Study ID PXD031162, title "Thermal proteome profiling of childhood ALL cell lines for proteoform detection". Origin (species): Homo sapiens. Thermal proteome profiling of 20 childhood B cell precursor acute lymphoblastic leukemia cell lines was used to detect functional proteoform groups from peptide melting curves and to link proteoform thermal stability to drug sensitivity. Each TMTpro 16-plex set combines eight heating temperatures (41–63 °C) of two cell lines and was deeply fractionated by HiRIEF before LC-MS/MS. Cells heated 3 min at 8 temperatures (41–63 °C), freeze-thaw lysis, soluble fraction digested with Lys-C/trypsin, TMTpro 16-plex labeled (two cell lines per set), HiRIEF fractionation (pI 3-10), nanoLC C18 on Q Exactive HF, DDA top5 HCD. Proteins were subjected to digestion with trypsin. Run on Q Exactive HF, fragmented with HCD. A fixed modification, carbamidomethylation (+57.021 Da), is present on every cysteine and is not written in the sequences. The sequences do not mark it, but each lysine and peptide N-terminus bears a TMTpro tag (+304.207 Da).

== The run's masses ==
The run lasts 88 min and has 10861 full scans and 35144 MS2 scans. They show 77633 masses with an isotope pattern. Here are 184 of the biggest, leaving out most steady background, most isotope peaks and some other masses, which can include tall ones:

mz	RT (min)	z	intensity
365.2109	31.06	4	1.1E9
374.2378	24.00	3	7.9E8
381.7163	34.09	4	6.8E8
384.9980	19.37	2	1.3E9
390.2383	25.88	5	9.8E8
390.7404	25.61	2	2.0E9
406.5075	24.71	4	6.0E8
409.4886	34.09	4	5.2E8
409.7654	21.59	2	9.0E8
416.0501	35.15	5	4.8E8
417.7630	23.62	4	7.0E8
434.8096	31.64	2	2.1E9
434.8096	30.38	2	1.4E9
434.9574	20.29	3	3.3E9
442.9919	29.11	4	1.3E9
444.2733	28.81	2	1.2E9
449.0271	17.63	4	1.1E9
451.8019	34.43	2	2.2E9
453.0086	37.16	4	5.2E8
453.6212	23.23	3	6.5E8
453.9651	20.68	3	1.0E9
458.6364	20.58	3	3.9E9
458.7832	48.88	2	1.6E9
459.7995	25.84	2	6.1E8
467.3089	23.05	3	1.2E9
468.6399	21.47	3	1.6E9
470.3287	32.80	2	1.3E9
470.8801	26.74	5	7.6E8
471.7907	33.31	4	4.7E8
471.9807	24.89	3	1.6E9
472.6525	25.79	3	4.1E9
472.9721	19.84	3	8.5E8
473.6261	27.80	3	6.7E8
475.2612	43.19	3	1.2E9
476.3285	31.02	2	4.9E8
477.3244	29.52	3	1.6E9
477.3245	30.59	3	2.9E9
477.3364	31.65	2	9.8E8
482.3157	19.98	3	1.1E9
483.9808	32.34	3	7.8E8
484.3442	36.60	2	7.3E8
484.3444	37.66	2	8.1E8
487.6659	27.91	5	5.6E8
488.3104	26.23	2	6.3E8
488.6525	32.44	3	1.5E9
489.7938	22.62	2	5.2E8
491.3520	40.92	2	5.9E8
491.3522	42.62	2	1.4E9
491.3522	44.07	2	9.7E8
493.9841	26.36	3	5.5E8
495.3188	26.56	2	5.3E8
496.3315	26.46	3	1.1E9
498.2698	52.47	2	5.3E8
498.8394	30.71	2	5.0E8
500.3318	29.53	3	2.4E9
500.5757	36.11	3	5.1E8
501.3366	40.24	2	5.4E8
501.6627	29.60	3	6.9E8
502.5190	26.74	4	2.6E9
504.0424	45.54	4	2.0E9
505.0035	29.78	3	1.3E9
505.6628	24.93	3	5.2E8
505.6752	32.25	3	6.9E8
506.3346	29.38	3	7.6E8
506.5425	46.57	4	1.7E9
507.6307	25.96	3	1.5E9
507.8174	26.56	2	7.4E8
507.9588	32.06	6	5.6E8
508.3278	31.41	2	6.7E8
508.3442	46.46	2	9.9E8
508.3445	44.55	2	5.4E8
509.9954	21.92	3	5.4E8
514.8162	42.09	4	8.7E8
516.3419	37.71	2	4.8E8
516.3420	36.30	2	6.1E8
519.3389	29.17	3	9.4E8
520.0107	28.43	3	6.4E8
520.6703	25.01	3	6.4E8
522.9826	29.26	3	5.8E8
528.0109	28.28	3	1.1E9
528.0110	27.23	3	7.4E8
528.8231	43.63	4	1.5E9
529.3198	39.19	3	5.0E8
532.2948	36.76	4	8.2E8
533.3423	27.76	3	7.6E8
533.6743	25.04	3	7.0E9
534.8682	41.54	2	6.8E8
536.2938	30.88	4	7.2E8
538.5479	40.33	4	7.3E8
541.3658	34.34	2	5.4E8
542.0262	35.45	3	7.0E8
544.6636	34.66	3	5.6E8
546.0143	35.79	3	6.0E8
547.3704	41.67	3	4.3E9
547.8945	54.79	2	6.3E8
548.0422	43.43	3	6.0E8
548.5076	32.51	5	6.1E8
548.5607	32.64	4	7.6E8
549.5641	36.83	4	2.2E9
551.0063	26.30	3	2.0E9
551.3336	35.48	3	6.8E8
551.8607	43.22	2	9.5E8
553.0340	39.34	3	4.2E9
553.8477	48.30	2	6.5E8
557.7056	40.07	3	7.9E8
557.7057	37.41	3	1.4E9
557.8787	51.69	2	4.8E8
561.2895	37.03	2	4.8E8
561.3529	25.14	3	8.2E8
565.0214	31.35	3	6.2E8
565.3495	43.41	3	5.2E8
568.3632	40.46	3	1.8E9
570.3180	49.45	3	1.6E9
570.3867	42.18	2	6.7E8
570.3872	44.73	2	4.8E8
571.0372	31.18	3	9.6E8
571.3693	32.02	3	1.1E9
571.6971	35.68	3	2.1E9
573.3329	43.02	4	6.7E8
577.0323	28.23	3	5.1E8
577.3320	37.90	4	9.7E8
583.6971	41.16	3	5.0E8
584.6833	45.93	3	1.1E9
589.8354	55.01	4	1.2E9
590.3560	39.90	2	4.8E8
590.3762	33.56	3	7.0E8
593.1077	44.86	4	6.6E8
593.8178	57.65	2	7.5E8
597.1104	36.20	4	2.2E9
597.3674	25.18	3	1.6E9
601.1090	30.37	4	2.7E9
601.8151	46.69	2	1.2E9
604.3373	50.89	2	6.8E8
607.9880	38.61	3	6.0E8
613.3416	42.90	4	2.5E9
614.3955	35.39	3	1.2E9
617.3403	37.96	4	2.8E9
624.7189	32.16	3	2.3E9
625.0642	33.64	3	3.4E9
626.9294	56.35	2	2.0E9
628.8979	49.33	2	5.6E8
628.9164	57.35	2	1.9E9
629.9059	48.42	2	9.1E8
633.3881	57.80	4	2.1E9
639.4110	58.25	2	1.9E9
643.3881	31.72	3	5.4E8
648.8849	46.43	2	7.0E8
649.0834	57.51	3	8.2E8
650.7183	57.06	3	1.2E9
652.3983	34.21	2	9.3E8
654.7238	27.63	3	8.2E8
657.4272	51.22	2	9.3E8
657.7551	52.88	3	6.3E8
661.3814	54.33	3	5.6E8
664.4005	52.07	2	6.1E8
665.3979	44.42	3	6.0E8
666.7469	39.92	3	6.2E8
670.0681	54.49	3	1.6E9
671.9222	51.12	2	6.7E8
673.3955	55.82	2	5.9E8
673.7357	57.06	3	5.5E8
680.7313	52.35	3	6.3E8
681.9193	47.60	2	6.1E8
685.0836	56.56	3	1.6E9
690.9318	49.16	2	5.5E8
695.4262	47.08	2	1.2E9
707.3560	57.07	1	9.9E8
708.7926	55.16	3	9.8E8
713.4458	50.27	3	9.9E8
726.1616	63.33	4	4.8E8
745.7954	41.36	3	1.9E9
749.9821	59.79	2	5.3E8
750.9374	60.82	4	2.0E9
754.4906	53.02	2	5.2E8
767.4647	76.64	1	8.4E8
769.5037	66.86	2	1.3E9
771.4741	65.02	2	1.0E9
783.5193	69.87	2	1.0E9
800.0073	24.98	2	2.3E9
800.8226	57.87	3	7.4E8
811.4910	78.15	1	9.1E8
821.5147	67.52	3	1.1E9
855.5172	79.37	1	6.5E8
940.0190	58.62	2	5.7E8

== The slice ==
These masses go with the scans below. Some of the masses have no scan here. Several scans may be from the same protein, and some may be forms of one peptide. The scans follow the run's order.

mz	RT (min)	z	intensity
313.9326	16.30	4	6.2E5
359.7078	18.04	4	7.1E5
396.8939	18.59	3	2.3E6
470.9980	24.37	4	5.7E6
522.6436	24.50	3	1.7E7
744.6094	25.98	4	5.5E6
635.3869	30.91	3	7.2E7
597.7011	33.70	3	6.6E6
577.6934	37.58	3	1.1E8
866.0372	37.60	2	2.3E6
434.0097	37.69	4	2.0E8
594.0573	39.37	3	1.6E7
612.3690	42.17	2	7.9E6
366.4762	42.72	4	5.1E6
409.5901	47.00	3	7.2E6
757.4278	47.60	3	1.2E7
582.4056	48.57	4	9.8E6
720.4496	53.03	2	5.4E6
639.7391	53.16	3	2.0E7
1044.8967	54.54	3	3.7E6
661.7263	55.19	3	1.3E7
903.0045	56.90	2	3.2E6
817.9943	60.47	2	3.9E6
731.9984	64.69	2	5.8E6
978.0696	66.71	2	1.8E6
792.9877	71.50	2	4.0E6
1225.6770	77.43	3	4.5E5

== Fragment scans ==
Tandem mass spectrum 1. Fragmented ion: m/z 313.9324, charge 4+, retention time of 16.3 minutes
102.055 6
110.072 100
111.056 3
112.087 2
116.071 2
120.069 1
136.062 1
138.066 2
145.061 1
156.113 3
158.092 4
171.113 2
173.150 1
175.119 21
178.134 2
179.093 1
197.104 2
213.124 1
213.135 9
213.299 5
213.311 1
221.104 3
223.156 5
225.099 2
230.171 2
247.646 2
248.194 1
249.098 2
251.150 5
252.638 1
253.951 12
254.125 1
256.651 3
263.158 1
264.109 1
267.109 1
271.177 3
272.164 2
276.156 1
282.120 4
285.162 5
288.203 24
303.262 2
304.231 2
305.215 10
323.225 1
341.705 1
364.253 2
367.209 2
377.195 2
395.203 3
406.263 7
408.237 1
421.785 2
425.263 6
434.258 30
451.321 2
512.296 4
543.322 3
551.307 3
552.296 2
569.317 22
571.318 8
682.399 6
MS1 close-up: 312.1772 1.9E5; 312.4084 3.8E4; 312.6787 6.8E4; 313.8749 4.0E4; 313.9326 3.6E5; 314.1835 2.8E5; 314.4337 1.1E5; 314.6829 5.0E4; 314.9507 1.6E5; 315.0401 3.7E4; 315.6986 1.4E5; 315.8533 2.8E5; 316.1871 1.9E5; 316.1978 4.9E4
Peptide matches: {"EHLGSHIR": "confident, 99%"}
Ion assignments: 110.072 (imm(H)) | 434.258 (b1) | 288.203 (y2) | 569.317 (y5) | 175.119 (y1) | 305.215 (whole tag) | 213.135 (y3²⁺) | 571.318 (b2) | 406.263 (a1) | 682.399 (y6) | 102.055 (imm(E)) | 425.263 (y3) | 223.156 (internal HL-CO) | 251.150 (internal HL) | 285.162 (y5²⁺) | 512.296 (y4) | 282.120 (internal GSH) | 158.092 (y1-NH3) | 271.177 (y2-NH3) | 395.203 (internal HLGS) | 543.322 (a2) | 551.307 (y5-H2O) | 256.651 (y4²⁺) | 197.104 (internal SH-CO) | 225.099 (internal SH) | 171.113 (internal LG) | 247.646 (y4-H2O²⁺) | 112.087 (imm(R-NH3)) | 276.156 (y5-H2O²⁺) | 264.109 (internal GSH-H2O) | 408.237 (y3-NH3) | 341.705 (y6²⁺) | 145.061 (internal GS)

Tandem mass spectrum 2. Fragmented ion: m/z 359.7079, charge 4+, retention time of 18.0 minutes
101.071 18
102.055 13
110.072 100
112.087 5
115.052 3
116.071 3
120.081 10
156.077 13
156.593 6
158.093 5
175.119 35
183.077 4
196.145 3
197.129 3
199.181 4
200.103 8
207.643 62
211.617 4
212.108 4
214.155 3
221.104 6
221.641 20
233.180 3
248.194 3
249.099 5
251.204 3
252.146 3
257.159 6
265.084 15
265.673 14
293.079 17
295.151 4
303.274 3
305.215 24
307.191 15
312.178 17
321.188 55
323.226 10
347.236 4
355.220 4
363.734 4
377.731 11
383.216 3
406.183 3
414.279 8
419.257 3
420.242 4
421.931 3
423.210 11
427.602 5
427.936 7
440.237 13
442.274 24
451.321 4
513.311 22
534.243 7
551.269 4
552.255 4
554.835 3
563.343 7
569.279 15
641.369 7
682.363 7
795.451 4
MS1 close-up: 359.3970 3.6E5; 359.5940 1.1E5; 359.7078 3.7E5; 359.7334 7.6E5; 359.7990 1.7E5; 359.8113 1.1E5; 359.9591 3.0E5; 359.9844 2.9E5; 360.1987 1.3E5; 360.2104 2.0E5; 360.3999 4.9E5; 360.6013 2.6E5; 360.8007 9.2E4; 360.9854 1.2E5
Peptide matches: {"HAQLLEQHR": "confident, 99%"}
Ion assignments: 110.072 (imm(H)) | 321.188 (b3²⁺) | 175.119 (y1) | 305.215 (whole tag) | 442.274 (b1) | 513.311 (b2) | 221.641 (b1²⁺) | 101.071 (imm(Q)) | 312.178 (y2) | 569.279 (y4) | 440.237 (y3) | 102.055 (imm(E)) | 423.210 (y3-NH3) | 377.731 (b4²⁺) | 200.103 (internal AQ) | 414.279 (a1) | 641.369 (b3) | 682.363 (y5) | 257.159 (b2²⁺) | 156.593 (y2²⁺) | 158.093 (y1-NH3) | 112.087 (imm(R-NH3)) | 551.269 (y4-H2O) | 212.108 (y3-NH3²⁺) | 295.151 (y2-NH3) | 795.451 (y6) | 552.255 (y4-NH3)

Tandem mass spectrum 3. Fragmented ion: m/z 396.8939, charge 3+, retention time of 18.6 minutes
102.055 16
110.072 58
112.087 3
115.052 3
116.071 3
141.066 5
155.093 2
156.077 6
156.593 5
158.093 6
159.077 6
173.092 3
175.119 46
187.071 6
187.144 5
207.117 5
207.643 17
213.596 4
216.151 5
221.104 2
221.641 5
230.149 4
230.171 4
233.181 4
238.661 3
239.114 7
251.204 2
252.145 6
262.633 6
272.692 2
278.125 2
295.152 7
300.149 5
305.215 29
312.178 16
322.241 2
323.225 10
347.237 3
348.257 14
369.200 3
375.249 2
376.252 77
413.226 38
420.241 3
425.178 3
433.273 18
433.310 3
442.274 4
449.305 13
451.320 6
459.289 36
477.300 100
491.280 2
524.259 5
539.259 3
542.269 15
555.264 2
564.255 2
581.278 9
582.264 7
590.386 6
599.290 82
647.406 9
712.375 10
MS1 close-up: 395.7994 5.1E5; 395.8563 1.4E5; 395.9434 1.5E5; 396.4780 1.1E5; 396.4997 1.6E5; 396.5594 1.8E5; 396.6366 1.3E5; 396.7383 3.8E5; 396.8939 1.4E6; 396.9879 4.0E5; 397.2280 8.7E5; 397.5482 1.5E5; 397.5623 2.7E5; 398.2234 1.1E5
Peptide matches: {"ATLGETHR": "confident, 99%"}
Ion assignments: 477.300 (b2) | 599.290 (y5) | 376.252 (b1) | 110.072 (imm(H)) | 175.119 (y1) | 413.226 (y3) | 459.289 (b2-H2O) | 305.215 (whole tag) | 102.055 (imm(E)) | 312.178 (y2) | 542.269 (y4) | 348.257 (a1) | 449.305 (a2) | 712.375 (y6) | 647.406 (b4) | 581.278 (y5-H2O) | 582.264 (y5-NH3) | 239.114 (internal TH) | 295.152 (y2-NH3) | 158.093 (y1-NH3) | 262.633 (y4-H2O²⁺) | 159.077 (internal GE-CO) | 590.386 (b3) | 187.071 (internal GE) | 207.117 (y3²⁺) | 156.593 (y2²⁺) | 300.149 (y5²⁺) | 524.259 (y4-H2O) | 112.087 (imm(R-NH3)) | 425.178 (internal GETH) | 221.104 (internal TH-H2O)

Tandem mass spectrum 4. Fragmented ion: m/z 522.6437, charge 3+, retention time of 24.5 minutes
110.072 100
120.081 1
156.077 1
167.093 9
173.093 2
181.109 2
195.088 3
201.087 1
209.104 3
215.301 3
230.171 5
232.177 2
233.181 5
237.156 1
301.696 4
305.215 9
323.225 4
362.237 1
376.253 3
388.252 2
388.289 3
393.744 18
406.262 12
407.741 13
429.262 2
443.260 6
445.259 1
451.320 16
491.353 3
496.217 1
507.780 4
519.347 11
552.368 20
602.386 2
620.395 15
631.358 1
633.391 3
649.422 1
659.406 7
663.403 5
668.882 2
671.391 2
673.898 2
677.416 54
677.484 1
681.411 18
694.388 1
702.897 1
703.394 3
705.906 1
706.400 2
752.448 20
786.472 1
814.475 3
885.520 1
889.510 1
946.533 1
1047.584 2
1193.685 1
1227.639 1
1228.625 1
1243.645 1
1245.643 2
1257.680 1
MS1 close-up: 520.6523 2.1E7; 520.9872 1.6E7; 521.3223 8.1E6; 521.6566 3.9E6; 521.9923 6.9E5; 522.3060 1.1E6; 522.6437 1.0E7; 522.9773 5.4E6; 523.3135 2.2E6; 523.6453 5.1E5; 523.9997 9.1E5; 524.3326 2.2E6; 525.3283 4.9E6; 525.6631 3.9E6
Peptide matches: {"TITGHAETK": "confident, 99%"}
Ion assignments: 110.072 (imm(H)) | 677.416 (b4) | 752.448 (y4) | 552.368 (y2) | 681.411 (y3) | 451.320 (y1) | 620.395 (b3) | 407.741 (b5²⁺) | 406.262 (b1) | 519.347 (b2) | 167.093 (internal GH-CO) | 305.215 (whole tag) | 659.406 (b4-H2O) | 443.260 (b6²⁺) | 663.403 (y3-H2O) | 507.780 (b7²⁺) | 209.104 (internal HA) | 195.088 (internal GH) | 814.475 (b5) | 491.353 (a2) | 602.386 (b3-H2O) | 1047.584 (y7) | 181.109 (internal HA-CO) | 173.093 (internal AE-CO) | 445.259 (y5²⁺) | 885.520 (b6) | 649.422 (a4) | 201.087 (internal AE) | 889.510 (y5) | 946.533 (y6)

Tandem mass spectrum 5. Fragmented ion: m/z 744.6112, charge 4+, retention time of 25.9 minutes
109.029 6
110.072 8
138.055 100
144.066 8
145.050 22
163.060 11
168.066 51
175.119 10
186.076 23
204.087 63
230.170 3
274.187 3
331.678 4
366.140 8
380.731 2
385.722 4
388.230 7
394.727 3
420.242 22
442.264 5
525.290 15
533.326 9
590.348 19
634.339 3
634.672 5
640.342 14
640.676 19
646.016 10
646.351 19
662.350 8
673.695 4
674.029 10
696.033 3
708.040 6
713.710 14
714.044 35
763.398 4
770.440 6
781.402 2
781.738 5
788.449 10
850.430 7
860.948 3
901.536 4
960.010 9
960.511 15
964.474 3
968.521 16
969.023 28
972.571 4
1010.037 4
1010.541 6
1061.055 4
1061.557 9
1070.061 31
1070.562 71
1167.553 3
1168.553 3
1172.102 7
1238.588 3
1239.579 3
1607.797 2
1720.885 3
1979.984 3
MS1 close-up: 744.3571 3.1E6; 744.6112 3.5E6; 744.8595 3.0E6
Peptide matches: {"DLGPTLANSTHHNVR carrying about 1038 Da of N-glycan of unsettled composition, taking the precursor as the M+1 isotope peak": "probable, 90%"}
Ion assignments: 138.055 (HexNAc fragment) | 1070.562 (Y1²⁺ iso1) | 204.087 (HexNAc) | 168.066 (HexNAc-2H2O) | 714.044 (Y1³⁺ iso1) | 1070.061 (Y1²⁺) | 969.023 (Y0²⁺ iso1) | 186.076 (HexNAc-H2O) | 420.242 (b1) | 590.348 (b3) | 646.351 (Y0³⁺ iso1) | 968.521 (Y0²⁺) | 525.290 (y4) | 713.710 (Y1³⁺) | 175.119 (y1) | 788.449 (b5) | 646.016 (Y0³⁺) | 533.326 (b2) | 366.140 (HexHexNAc) | 662.350 (y5) | 144.066 (HexNAc fragment) | 110.072 (imm(H)) | 388.230 (y3) | 850.430 (y7) | 770.440 (b5-H2O) | 781.738 (Y2³⁺ iso1) | 901.536 (b6) | 331.678 (y5²⁺) | 763.398 (y6) | 972.571 (b7) | 274.187 (y2) | 964.474 (y8) | 781.402 (Y2³⁺)

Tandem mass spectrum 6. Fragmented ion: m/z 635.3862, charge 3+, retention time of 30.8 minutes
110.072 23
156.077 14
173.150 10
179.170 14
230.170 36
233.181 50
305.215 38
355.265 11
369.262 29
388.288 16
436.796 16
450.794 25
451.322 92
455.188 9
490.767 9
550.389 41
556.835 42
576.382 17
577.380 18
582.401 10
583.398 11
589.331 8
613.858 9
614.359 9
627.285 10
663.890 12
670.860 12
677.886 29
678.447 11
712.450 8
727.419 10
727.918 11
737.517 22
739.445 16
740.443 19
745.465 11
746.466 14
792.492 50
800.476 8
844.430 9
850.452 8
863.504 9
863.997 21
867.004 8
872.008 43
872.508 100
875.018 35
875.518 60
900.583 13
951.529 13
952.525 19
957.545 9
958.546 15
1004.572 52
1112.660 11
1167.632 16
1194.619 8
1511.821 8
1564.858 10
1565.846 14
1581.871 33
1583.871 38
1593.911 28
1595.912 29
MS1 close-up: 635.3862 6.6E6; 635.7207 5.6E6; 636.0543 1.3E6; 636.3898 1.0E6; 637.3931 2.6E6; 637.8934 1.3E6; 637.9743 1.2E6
Peptide matches: {"KYPDNQVK": "confident, 99%"}
Ion assignments: 451.322 (y1) | 1004.572 (y6) | 792.492 (y4) | 556.835 (b4²⁺) | 550.389 (y2) | 305.215 (whole tag) | 369.262 (b1²⁺) | 677.886 (b6²⁺) | 450.794 (b2²⁺) | 737.517 (b1) | 1167.632 (y7) | 900.583 (b2) | 678.447 (y3) | 727.918 (b7²⁺ iso1) | 1112.660 (b4) | 727.419 (b7²⁺) | 614.359 (b5²⁺ iso1) | 613.858 (b5²⁺) | 455.188 (internal PDNQ)

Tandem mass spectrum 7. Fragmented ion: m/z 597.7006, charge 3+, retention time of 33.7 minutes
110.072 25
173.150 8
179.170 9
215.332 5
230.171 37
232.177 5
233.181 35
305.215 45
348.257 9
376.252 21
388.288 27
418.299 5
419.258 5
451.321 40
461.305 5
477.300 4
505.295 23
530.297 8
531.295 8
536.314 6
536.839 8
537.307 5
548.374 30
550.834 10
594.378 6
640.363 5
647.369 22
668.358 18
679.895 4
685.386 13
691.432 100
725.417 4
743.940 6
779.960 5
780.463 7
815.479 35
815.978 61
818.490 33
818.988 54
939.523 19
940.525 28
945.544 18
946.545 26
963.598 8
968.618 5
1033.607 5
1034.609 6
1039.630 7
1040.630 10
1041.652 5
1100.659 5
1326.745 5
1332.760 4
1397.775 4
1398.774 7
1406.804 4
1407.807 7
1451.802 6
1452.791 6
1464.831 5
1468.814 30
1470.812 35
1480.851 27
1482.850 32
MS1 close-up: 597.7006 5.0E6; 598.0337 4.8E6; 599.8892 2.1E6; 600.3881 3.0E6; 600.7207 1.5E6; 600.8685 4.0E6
Peptide matches: {"AEYKPE[+14.0157]K": "probable, 90%"}
Ion assignments: 691.432 (y3) | 305.215 (whole tag) | 451.321 (y1) | 505.295 (b2) | 376.252 (b1) | 668.358 (b3) | 550.834 (b4²⁺) | 348.257 (a1) | 594.378 (y2) | 640.363 (a3) | 1100.659 (b4) | 477.300 (a2) | 725.417 (internal EYK)

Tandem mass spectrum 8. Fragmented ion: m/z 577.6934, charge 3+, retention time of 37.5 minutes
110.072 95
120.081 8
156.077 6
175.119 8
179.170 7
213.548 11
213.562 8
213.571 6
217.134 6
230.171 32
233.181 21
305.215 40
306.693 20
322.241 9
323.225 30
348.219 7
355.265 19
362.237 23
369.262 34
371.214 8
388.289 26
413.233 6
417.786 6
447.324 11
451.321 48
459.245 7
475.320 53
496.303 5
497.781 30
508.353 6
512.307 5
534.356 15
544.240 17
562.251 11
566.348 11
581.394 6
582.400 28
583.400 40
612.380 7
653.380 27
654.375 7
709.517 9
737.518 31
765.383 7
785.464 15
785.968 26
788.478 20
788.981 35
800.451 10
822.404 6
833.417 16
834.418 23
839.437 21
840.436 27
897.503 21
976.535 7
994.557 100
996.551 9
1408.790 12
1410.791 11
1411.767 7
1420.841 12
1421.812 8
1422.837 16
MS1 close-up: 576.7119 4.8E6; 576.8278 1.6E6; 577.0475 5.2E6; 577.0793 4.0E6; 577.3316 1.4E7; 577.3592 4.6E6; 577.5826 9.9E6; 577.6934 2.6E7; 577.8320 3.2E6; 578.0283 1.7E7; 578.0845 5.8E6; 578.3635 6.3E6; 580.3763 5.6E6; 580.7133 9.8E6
Peptide matches: {"KPPFSDK": "confident, 99%"}
Ion assignments: 994.557 (y6) | 451.321 (y1) | 305.215 (whole tag) | 369.262 (b1²⁺) | 737.518 (b1) | 497.781 (y6²⁺) | 653.380 (y3) | 897.503 (y5) | 544.240 (internal PPFSD) | 566.348 (y2) | 800.451 (y4) | 709.517 (a1) | 120.081 (imm(F)) | 417.786 (b2²⁺)

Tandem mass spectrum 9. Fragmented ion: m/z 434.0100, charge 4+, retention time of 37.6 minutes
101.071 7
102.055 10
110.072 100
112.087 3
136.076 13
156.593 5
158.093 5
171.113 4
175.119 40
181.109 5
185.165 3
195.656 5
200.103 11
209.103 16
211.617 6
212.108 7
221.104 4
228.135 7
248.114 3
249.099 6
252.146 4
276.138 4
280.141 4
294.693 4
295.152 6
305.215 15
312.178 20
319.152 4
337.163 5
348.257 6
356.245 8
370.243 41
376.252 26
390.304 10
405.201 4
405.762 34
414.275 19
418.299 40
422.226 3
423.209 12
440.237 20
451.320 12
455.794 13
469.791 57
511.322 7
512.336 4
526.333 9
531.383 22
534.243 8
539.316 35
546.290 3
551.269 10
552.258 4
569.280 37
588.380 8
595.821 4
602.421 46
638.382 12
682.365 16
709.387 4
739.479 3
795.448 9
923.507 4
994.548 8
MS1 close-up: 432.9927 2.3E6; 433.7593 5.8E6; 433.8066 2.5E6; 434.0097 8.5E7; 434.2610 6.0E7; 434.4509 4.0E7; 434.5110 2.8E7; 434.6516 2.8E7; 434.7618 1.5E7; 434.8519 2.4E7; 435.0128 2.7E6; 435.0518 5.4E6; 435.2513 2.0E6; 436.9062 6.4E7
Relative to scan 2, this peptide measures about 297.21 Da heavier. The peaks in common include scan 2's y1, y2, y2²⁺, y3, y4, y5 and y6. Moved by the same mass, divided by the ion's charge: that scan's b1 to 739.479 (b4 here), b1²⁺ to 370.243 (b4²⁺ here), b2²⁺ to 405.762 (b5²⁺ here), b3²⁺ to 469.791 (b6²⁺ here), b4²⁺ to 526.333 (b7²⁺ here).
Peptide matches: {"IIAHAQLLEQHR": "confident, 99%"}
Ion assignments: 110.072 (imm(H)) | 469.791 (b6²⁺) | 602.421 (b3) | 370.243 (b4²⁺) | 175.119 (y1) | 418.299 (b1) | 569.280 (y4) | 405.762 (b5²⁺) | 531.383 (b2) | 312.178 (y2) | 440.237 (y3) | 209.103 (internal AH) | 682.365 (y5) | 305.215 (whole tag) | 423.209 (y3-NH3) | 200.103 (internal AQ) | 390.304 (a1) | 551.269 (y4-H2O) | 102.055 (imm(E)) | 526.333 (b7²⁺) | 795.448 (y6) | 994.548 (y8) | 101.071 (imm(Q)) | 212.108 (y3-NH3²⁺) | 295.152 (y2-NH3) | 337.163 (internal HAQ) | 181.109 (internal AH-CO) | 156.593 (y2²⁺) | 158.093 (y1-NH3) | 552.258 (y4-NH3) | 276.138 (y4-H2O²⁺) | 923.507 (y7) | 280.141 (internal AHA) | 112.087 (imm(R-NH3)) | 422.226 (y3-H2O) | 739.479 (b4)

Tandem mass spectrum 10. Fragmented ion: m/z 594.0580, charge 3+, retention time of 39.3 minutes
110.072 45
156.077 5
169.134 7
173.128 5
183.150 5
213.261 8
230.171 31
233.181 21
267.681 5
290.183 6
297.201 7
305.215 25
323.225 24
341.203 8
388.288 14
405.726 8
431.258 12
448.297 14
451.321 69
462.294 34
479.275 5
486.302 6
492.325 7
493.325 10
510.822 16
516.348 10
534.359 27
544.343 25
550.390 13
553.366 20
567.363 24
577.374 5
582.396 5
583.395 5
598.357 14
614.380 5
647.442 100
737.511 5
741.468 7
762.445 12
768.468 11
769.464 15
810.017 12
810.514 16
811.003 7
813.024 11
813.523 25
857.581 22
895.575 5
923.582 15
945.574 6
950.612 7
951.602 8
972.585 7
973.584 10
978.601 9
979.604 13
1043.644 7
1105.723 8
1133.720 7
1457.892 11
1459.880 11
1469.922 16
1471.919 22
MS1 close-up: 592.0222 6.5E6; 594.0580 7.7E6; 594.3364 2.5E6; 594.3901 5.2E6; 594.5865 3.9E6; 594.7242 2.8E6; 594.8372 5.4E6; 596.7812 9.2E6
Peptide matches: {"KGEPLPVK": "confident, 99%"}
Ion assignments: 647.442 (y3) | 451.321 (y1) | 462.294 (b3²⁺) | 305.215 (whole tag) | 567.363 (b5²⁺) | 857.581 (y5) | 510.822 (b4²⁺) | 923.582 (b3) | 550.390 (y2) | 1105.723 (a5) | 1133.720 (b5) | 1043.644 (y7) | 737.511 (b1)

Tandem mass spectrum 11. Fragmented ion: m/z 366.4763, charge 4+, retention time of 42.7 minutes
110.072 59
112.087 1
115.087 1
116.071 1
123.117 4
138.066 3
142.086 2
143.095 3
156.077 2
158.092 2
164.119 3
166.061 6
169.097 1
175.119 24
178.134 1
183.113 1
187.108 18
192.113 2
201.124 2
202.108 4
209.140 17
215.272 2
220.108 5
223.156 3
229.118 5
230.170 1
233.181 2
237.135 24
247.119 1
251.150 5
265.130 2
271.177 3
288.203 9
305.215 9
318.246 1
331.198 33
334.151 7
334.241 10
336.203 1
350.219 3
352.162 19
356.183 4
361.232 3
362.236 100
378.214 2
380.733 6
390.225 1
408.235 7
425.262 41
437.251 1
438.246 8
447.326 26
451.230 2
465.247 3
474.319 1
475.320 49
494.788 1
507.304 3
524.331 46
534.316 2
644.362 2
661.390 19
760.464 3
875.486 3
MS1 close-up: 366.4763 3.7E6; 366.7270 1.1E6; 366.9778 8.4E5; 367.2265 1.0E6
Peptide matches: {"GLIDVHVHLR": "confident, 99%"}
Ion assignments: 362.236 (b1) | 110.072 (imm(H)) | 475.320 (b2) | 524.331 (y4) | 425.262 (y3) | 331.198 (y5²⁺) | 447.326 (a2) | 175.119 (y1) | 237.135 (internal VH) | 661.390 (y5) | 352.162 (internal DVH) | 209.140 (internal VH-CO) | 334.241 (a1) | 288.203 (y2) | 305.215 (whole tag) | 438.246 (y7²⁺) | 408.235 (y3-NH3) | 380.733 (y6²⁺) | 229.118 (internal ID) | 251.150 (internal HL) | 271.177 (y2-NH3) | 223.156 (internal HL-CO) | 875.486 (y7) | 507.304 (y4-NH3) | 465.247 (internal IDVH) | 760.464 (y6) | 350.219 (internal VHL) | 201.124 (internal ID-CO) | 451.230 (internal DVHV) | 158.092 (y1-NH3) | 644.362 (y5-NH3) | 336.203 (internal VHV) | 112.087 (imm(R-NH3)) | 494.788 (y8²⁺)

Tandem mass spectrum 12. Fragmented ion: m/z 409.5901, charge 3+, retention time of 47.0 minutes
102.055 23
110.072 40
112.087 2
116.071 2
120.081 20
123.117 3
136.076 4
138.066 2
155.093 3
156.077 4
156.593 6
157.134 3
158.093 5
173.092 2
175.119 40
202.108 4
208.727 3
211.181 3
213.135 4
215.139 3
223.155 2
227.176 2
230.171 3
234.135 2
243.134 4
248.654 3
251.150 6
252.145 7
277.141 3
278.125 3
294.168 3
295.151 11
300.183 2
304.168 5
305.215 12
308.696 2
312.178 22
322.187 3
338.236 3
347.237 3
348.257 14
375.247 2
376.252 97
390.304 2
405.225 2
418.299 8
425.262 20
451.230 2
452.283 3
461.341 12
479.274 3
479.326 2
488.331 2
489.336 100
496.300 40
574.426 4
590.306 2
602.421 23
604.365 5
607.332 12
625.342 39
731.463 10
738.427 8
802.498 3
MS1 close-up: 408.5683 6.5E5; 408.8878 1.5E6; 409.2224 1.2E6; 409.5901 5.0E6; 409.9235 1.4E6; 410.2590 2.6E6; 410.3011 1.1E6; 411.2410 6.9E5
Peptide matches: {"ALLEALHR": "confident, 99%"}
Ion assignments: 489.336 (b2) | 376.252 (b1) | 496.300 (y4) | 110.072 (imm(H)) | 175.119 (y1) | 625.342 (y5) | 602.421 (b3) | 102.055 (imm(E)) | 312.178 (y2) | 425.262 (y3) | 348.257 (a1) | 607.332 (y5-H2O) | 305.215 (whole tag) | 461.341 (a2) | 295.151 (y2-NH3) | 731.463 (b4) | 738.427 (y6) | 251.150 (internal LH) | 156.593 (y2²⁺) | 158.093 (y1-NH3) | 304.168 (y5-H2O²⁺) | 213.135 (y3²⁺) | 574.426 (a3) | 243.134 (internal LE) | 479.274 (y4-NH3) | 248.654 (y4²⁺) | 215.139 (internal LE-CO) | 294.168 (y2-H2O) | 802.498 (b5) | 322.187 (internal ALH) | 112.087 (imm(R-NH3)) | 451.230 (internal EALH) | 227.176 (internal LL) | 223.155 (internal LH-CO)

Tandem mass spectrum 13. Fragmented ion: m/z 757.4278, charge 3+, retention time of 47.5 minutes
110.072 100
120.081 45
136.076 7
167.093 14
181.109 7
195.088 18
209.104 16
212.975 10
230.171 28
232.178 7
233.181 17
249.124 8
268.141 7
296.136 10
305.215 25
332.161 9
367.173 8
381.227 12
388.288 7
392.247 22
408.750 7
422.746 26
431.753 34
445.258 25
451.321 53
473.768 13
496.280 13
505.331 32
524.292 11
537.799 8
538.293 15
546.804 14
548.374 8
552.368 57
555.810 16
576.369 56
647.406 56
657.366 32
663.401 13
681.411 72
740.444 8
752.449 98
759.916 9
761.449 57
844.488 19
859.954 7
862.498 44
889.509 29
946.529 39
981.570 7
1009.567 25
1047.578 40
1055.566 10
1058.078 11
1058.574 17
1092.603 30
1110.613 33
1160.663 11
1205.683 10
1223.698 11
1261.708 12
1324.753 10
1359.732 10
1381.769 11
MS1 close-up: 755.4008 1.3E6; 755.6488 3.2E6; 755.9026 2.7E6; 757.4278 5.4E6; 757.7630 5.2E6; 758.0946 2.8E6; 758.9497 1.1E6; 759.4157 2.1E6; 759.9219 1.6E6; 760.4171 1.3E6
Relative to scan 4, this peptide measures about 704.35 Da heavier. The peaks in common include scan 4's y1, y2, y3, y4, y5, y5²⁺, y6 and y7. Moved by the same mass, divided by the ion's charge: scan 4's b1 to 1110.613 (b8 here), b2 to 1223.698 (b9 here), b3 to 1324.753 (b10 here), b4 to 1381.769 (b11 here), b5²⁺ to 759.916 (b12²⁺ here).
Peptide matches: {"SLAANTFTITGHAETK": "confident, 99%"}
Ion assignments: 110.072 (imm(H)) | 752.449 (y4) | 681.411 (y3) | 761.449 (b5) | 552.368 (y2) | 647.406 (b4) | 576.369 (b3) | 451.321 (y1) | 120.081 (imm(F)) | 862.498 (b6) | 1047.578 (y7) | 946.529 (y6) | 1110.613 (b8) | 505.331 (b2) | 1092.603 (b8-H2O) | 889.509 (y5) | 1009.567 (b7) | 305.215 (whole tag) | 445.258 (y5²⁺) | 392.247 (b1) | 844.488 (b6-H2O) | 195.088 (internal GH) | 209.104 (internal HA) | 167.093 (internal GH-CO) | 473.768 (y6²⁺) | 663.401 (y3-H2O) | 1261.708 (y9) | 1381.769 (b11) | 524.292 (y7²⁺) | 1160.663 (y8) | 1223.698 (b9) | 296.136 (internal TGH) | 1324.753 (b10) | 1205.683 (b9-H2O) | 759.916 (b12²⁺) | 367.173 (internal TGHA) | 249.124 (internal TF) | 548.374 (a3) | 859.954 (b14²⁺) | 981.570 (a7) | 181.109 (internal HA-CO)

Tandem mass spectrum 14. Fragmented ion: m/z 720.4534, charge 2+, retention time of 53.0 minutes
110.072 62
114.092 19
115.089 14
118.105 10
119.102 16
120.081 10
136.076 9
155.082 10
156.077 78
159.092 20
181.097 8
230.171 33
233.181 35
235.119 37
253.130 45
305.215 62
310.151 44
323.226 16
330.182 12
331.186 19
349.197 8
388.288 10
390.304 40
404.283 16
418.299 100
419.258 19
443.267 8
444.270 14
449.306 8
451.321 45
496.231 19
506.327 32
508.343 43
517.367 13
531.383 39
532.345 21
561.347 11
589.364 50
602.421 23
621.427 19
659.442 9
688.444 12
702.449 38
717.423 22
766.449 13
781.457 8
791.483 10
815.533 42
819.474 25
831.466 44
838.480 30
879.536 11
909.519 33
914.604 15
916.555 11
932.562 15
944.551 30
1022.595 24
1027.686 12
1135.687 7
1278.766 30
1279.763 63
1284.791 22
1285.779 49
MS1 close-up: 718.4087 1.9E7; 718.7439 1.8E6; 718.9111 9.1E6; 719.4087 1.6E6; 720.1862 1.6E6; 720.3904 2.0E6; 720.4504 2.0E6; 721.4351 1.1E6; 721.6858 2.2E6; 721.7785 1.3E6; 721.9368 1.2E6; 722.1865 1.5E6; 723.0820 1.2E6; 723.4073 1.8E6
Peptide matches: {"LIAGCIGK": "confident, 99%"}
Ion assignments: 418.299 (b1) | 305.215 (whole tag) | 451.321 (y1) | 508.343 (y2) | 390.304 (a1) | 531.383 (b2) | 909.519 (y6) | 838.480 (y5) | 819.474 (b5) | 1022.595 (y7) | 602.421 (b3) | 621.427 (y3) | 932.562 (b6) | 791.483 (a5) | 659.442 (b4) | 781.457 (y4)

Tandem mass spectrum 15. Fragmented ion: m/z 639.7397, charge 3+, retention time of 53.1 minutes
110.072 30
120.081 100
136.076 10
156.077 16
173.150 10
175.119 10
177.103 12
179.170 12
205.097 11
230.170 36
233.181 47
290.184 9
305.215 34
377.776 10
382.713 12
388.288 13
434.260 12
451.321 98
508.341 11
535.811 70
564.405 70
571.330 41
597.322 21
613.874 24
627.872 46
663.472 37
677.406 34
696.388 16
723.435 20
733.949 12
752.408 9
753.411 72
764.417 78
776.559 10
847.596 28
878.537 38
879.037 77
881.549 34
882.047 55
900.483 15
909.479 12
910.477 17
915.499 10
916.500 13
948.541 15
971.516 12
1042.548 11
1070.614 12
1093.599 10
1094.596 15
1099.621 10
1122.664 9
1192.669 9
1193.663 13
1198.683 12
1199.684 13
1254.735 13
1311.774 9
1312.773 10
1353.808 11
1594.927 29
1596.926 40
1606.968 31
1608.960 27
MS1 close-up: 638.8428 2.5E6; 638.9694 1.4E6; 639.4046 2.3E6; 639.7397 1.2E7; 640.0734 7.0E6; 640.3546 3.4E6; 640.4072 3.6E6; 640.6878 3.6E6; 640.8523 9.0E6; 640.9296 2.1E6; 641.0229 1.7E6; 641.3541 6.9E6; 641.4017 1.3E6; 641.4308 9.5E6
Peptide matches: {"KW[+31.9898]DALVIK": "probable, 90%"}
Ion assignments: 451.321 (y1) | 535.811 (b3²⁺) | 564.405 (y2) | 627.872 (b5²⁺) | 571.330 (b4²⁺) | 663.472 (y3) | 305.215 (whole tag) | 677.406 (b6²⁺) | 847.596 (y5) | 1254.735 (b5) | 733.949 (b7²⁺) | 1070.614 (b3) | 1353.808 (b6) | 776.559 (y4)

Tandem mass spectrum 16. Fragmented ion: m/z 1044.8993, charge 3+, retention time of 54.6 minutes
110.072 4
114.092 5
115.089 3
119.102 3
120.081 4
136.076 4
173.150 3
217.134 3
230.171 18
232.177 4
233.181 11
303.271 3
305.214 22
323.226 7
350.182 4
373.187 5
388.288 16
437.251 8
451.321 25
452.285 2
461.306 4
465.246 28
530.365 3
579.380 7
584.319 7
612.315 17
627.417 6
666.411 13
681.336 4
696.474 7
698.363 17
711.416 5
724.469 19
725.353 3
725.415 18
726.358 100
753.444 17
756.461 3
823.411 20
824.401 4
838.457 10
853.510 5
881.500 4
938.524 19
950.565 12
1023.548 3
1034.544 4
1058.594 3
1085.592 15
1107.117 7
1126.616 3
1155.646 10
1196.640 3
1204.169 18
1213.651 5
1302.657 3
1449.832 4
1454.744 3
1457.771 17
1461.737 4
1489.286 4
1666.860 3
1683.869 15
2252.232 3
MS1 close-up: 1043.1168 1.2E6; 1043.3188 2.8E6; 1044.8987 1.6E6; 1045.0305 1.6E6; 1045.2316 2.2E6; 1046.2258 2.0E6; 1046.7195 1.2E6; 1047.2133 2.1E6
Peptide matches: {"CFNPPPKPEPFQFGQSSQK": "confident, 99%"}
Ion assignments: 726.358 (b3) | 465.246 (b1) | 451.321 (y1) | 305.214 (whole tag) | 823.411 (b4) | 938.524 (y6) | 724.469 (internal PPPK) | 1204.169 (y16²⁺) | 725.415 (b7²⁺) | 1457.771 (y10) | 612.315 (b2) | 698.363 (a3) | 753.444 (y4) | 1085.592 (y7) | 1683.869 (y12) | 666.411 (y3) | 950.565 (internal PPPKPE) | 838.457 (b9²⁺) | 1155.646 (y15²⁺) | 437.251 (a1) | 579.380 (y2) | 584.319 (a2) | 1107.117 (y14²⁺) | 627.417 (internal PPK) | 373.187 (internal PFQ) | 1213.651 (y8) | 853.510 (internal PPKPE) | 120.081 (imm(F)) | 1449.832 (b7) | 881.500 (y5) | 756.461 (internal PKPE) | 1058.594 (y13²⁺) | 530.365 (internal PK)

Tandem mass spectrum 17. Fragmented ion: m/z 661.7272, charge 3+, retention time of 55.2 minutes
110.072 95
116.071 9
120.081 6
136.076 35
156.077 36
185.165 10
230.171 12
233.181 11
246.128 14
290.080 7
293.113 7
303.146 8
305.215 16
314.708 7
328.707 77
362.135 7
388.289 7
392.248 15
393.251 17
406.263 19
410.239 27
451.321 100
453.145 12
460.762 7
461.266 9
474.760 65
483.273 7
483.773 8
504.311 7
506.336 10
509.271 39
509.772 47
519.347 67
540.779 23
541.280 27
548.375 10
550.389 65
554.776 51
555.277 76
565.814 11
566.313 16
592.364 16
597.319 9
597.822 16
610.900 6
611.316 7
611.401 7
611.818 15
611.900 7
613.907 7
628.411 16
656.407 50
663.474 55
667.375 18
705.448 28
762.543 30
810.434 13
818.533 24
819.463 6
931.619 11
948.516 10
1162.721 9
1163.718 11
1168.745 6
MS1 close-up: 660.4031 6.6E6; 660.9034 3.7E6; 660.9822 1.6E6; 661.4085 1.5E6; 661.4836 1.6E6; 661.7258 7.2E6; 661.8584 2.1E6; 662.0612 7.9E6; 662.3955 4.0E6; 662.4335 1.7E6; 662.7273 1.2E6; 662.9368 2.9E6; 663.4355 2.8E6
Peptide matches: {"TLHYECIVLVK": "confident, 99%"}
Ion assignments: 451.321 (y1) | 110.072 (imm(H)) | 328.707 (b3²⁺) | 519.347 (b2) | 474.760 (b5²⁺) | 550.389 (y2) | 663.474 (y3) | 554.776 (b6²⁺) | 656.407 (b3) | 136.076 (imm(Y)) | 762.543 (y4) | 410.239 (b4²⁺) | 406.263 (b1) | 305.215 (whole tag) | 628.411 (a3) | 453.145 (internal YEC) | 948.516 (b5) | 290.080 (internal EC) | 611.316 (b7²⁺) | 293.113 (internal YE) | 819.463 (b4)

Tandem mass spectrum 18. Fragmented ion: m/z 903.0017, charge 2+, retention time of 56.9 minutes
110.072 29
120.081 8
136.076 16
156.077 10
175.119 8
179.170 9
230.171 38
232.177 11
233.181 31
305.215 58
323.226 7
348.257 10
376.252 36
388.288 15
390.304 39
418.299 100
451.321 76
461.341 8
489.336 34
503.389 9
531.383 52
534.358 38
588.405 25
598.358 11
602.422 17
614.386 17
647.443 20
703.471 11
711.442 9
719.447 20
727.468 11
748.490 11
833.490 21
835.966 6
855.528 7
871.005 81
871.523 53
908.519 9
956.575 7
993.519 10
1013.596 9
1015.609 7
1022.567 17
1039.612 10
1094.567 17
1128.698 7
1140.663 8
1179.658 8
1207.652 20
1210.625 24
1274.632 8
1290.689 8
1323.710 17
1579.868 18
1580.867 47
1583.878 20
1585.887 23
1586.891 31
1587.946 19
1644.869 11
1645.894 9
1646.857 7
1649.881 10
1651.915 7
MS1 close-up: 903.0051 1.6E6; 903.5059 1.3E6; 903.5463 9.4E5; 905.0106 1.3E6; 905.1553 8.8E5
Peptide matches: {"LIGMNCTLM[+15.9949]K": "confident, 99%"}
Ion assignments: 418.299 (b1) | 871.005 (precursor-CH4SO²⁺) | 451.321 (y1) | 305.215 (whole tag) | 531.383 (b2) | 390.304 (a1) | 534.358 (y2-CH4SO) | 588.405 (b3) | 1210.625 (y8-CH4SO) | 833.490 (b5) | 719.447 (b4) | 1207.652 (b8) | 647.443 (y3-CH4SO) | 1094.567 (b7) | 1022.567 (y6-CH4SO) | 1323.710 (y9-CH4SO) | 748.490 (y4-CH4SO) | 598.358 (y2) | 993.519 (b6) | 711.442 (y3) | 908.519 (y5-CH4SO) | 503.389 (a2) | 1274.632 (y8) | 1290.689 (b9-CH4SO) | 1179.658 (a8)

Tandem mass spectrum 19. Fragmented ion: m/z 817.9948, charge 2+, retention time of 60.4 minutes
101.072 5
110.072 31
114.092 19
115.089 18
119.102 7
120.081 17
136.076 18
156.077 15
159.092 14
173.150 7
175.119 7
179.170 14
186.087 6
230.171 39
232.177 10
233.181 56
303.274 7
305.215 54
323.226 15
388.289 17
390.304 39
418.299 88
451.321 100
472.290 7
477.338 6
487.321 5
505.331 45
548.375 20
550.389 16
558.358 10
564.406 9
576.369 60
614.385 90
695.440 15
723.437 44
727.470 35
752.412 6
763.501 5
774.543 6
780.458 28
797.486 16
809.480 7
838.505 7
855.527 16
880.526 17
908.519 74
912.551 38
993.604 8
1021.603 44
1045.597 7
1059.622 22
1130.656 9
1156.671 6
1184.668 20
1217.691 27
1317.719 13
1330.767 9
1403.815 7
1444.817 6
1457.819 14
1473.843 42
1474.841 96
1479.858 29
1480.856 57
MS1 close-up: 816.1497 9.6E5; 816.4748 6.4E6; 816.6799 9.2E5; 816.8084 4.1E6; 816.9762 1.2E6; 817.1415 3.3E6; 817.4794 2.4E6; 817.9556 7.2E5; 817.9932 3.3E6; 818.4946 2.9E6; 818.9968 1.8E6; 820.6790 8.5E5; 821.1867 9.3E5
Peptide matches: {"LSAFGQIYK": "confident, 99%"}
Ion assignments: 451.321 (y1) | 614.385 (y2) | 418.299 (b1) | 908.519 (b6) | 576.369 (b3) | 305.215 (whole tag) | 505.331 (b2) | 1021.603 (b7) | 723.437 (b4) | 390.304 (a1) | 912.551 (y5) | 727.470 (y3) | 780.458 (b5) | 1217.691 (y8) | 1059.622 (y6) | 548.375 (a3) | 1184.668 (b8) | 136.076 (imm(Y)) | 880.526 (a6) | 120.081 (imm(F)) | 855.527 (y4) | 695.440 (a4) | 558.358 (b3-H2O) | 1130.656 (y7) | 993.604 (a7) | 809.480 (precursor-NH3²⁺) | 838.505 (y4-NH3) | 186.087 (internal GQ) | 1156.671 (a8) | 477.338 (a2) | 101.072 (imm(Q)) | 487.321 (b2-H2O)

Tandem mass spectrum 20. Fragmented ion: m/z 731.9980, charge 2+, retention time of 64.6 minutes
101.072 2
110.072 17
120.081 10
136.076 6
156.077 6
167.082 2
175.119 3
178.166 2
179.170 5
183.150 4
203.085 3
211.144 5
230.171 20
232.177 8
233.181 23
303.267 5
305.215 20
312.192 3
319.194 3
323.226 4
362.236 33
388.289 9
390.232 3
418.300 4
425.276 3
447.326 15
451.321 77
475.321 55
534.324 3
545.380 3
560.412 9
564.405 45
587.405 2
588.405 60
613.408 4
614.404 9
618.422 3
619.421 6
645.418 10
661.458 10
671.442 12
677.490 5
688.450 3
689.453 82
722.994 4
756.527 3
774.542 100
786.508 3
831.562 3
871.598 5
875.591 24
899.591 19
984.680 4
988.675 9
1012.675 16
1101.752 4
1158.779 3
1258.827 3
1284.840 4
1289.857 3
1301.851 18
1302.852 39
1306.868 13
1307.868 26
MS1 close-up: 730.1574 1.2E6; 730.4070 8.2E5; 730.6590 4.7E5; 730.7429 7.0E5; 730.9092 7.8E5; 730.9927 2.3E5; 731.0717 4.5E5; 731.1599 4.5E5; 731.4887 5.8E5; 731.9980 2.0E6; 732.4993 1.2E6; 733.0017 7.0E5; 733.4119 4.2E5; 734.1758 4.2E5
Peptide matches: {"GLLTPIIK": "confident, 99%"}
Ion assignments: 774.542 (y4) | 689.453 (b4) | 451.321 (y1) | 588.405 (b3) | 475.321 (b2) | 564.405 (y2) | 362.236 (b1) | 875.591 (y5) | 305.215 (whole tag) | 899.591 (b6) | 1012.675 (b7) | 447.326 (a2) | 671.442 (b4-H2O) | 661.458 (a4) | 988.675 (y6) | 560.412 (a3) | 871.598 (a6) | 677.490 (y3) | 211.144 (internal PI) | 722.994 (precursor-H2O²⁺) | 1101.752 (y7) | 183.150 (internal PI-CO) | 984.680 (a7) | 425.276 (internal LLTP) | 786.508 (b5) | 756.527 (y4-H2O) | 312.192 (internal LTP)

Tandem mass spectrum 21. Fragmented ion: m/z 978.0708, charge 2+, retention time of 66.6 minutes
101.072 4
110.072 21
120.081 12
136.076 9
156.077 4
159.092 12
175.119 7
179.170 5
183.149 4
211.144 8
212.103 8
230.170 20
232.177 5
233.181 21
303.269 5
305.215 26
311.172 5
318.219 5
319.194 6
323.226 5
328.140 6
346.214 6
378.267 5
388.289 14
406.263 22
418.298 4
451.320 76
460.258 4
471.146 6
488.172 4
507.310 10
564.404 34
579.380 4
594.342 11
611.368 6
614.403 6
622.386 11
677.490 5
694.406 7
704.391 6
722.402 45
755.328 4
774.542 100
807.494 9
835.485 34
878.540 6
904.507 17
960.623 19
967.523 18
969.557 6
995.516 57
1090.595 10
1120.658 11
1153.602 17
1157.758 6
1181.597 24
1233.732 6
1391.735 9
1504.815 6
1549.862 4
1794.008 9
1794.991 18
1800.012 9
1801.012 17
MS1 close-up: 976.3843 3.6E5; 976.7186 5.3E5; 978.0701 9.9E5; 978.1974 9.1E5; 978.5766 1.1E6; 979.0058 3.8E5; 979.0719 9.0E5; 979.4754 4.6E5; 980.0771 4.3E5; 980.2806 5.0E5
Peptide matches: {"TTSQLCWPLLK": "confident, 99%"}
Ion assignments: 774.542 (y4) | 451.320 (y1) | 995.516 (b6) | 722.402 (b4) | 564.404 (y2) | 835.485 (b5) | 305.215 (whole tag) | 1181.597 (b7) | 406.263 (b1) | 960.623 (y5) | 967.523 (a6) | 1153.602 (a7) | 159.092 (imm(W)) | 1120.658 (y6) | 594.342 (b3) | 507.310 (b2) | 807.494 (a5) | 1391.735 (b9) | 211.144 (internal PL) | 694.406 (a4) | 1233.732 (y7) | 704.391 (b4-H2O) | 1504.815 (b10) | 969.557 (precursor-NH3²⁺) | 677.490 (y3) | 378.267 (a1) | 183.149 (internal PL-CO) | 1549.862 (y10) | 101.072 (imm(Q))

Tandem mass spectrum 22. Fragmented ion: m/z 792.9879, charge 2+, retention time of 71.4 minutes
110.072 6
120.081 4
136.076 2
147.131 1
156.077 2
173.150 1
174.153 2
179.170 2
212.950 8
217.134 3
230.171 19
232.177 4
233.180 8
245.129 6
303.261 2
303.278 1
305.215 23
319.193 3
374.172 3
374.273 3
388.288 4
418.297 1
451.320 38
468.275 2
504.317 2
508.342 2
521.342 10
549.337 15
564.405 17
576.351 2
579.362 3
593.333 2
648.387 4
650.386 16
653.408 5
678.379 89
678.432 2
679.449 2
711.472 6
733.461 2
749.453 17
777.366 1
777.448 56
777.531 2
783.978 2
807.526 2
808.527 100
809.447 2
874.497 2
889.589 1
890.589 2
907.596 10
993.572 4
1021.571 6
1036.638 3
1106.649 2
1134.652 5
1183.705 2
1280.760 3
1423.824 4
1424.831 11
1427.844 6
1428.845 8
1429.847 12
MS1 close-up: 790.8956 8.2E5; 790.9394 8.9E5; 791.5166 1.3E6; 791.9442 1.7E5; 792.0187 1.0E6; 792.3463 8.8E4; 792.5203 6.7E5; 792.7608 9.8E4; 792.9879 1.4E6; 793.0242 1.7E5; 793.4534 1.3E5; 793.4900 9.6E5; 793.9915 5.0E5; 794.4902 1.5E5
Peptide matches: {"PFEVPFLK": "confident, 99%"}
Ion assignments: 808.527 (y4) | 678.379 (b3) | 777.448 (b4) | 451.320 (y1) | 305.215 (whole tag) | 564.405 (y2) | 749.453 (a4) | 650.386 (a3) | 549.337 (b2) | 521.342 (a2) | 907.596 (y5) | 245.129 (internal PF) | 1021.571 (b6) | 711.472 (y3) | 1134.652 (b7) | 993.572 (a6) | 120.081 (imm(F)) | 217.134 (internal PF-CO) | 374.273 (a1) | 1036.638 (y6) | 874.497 (b5) | 783.978 (precursor-H2O²⁺) | 1183.705 (y7)

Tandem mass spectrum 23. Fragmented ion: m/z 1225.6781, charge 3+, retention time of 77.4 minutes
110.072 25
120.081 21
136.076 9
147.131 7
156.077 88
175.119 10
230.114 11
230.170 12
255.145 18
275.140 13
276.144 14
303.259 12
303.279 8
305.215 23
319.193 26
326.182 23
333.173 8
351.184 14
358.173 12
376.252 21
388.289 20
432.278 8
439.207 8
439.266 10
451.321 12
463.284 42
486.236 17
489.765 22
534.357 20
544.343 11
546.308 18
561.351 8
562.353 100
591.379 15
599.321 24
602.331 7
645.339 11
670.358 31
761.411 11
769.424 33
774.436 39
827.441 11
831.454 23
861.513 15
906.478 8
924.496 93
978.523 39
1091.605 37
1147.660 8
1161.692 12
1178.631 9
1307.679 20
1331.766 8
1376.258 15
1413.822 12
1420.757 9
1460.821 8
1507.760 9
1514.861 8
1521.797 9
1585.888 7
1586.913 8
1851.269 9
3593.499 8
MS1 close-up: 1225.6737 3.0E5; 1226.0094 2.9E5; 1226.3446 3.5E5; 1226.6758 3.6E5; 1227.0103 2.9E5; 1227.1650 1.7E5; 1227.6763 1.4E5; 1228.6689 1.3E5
Peptide matches: not identified

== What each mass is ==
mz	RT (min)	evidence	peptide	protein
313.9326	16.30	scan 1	EHLGSHIR	IL16
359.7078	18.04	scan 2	HAQLLEQHR	CAD
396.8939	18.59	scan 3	ATLGETHR	GBA1
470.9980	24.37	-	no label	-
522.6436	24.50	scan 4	TITGHAETK	BTF3
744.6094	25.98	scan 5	DLGPTLANSTHHNVR with an N-glycan of about 1038 Da, composition not settled, taking the precursor as the M+1 isotope peak	GBA1
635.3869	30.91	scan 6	KYPDNQVK	DOCK10
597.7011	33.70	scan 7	AEYKPE[+14.0157]K	DOCK10
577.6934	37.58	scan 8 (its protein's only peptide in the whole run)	KPPFSDK	LCP2 (rests on one peptide)
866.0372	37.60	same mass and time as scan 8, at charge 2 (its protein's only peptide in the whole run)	KPPFSDK	LCP2 (rests on one peptide)
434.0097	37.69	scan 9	IIAHAQLLEQHR	CAD
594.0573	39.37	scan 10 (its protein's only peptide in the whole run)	KGEPLPVK	NCOA7 (rests on one peptide)
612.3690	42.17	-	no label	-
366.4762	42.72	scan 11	GLIDVHVHLR	CAD
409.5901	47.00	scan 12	ALLEALHR	PUS7L
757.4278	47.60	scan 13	SLAANTFTITGHAETK	BTF3
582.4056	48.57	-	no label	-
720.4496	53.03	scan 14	LIAGCIGK	XPO5
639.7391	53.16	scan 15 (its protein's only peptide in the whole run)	KW[+31.9898]DALVIK	STARD7 (rests on one peptide)
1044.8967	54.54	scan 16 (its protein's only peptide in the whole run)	CFNPPPKPEPFQFGQSSQK	PHAX (rests on one peptide)
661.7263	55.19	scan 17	TLHYECIVLVK	NUDT5
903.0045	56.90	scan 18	LIGMNCTLM[+15.9949]K	RRM2
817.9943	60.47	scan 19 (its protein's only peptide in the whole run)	LSAFGQIYK	STRBP (rests on one peptide)
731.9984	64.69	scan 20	GLLTPIIK	PDHX
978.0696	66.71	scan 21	TTSQLCWPLLK	XPO5
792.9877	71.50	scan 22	PFEVPFLK	NUDT5
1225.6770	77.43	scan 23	no label	-

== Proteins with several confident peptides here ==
- Scans 2, 9 and 11: 3 peptides of Multifunctional protein CAD (CAD, P27708). These scans cover residues 843-854 and 1466-1475 of its 2225 residues.
- Scans 3 and 5: 2 peptides of Lysosomal acid glucosylceramidase (GBA1, P04062). These scans cover residues 302-316 and 361-368 of its 536 residues.
- Scans 4 and 13: 2 peptides of Transcription factor BTF3 (BTF3, P20290). These scans cover residues 126-141 of its 206 residues.
- Scans 6 and 7: 2 peptides of Dedicator of cytokinesis protein 10 (DOCK10, Q96BY6). These scans cover residues 140-146 and 2088-2095 of its 2186 residues.
- Scans 14 and 21: 2 peptides of Exportin-5 (XPO5, Q9HAV4). These scans cover residues 1047-1057 and 1153-1160 of its 1204 residues.
- Scans 17 and 22: 2 peptides of ADP-sugar pyrophosphatase (NUDT5, Q9UKK9). These scans cover residues 71-81 and 211-218 of its 219 residues.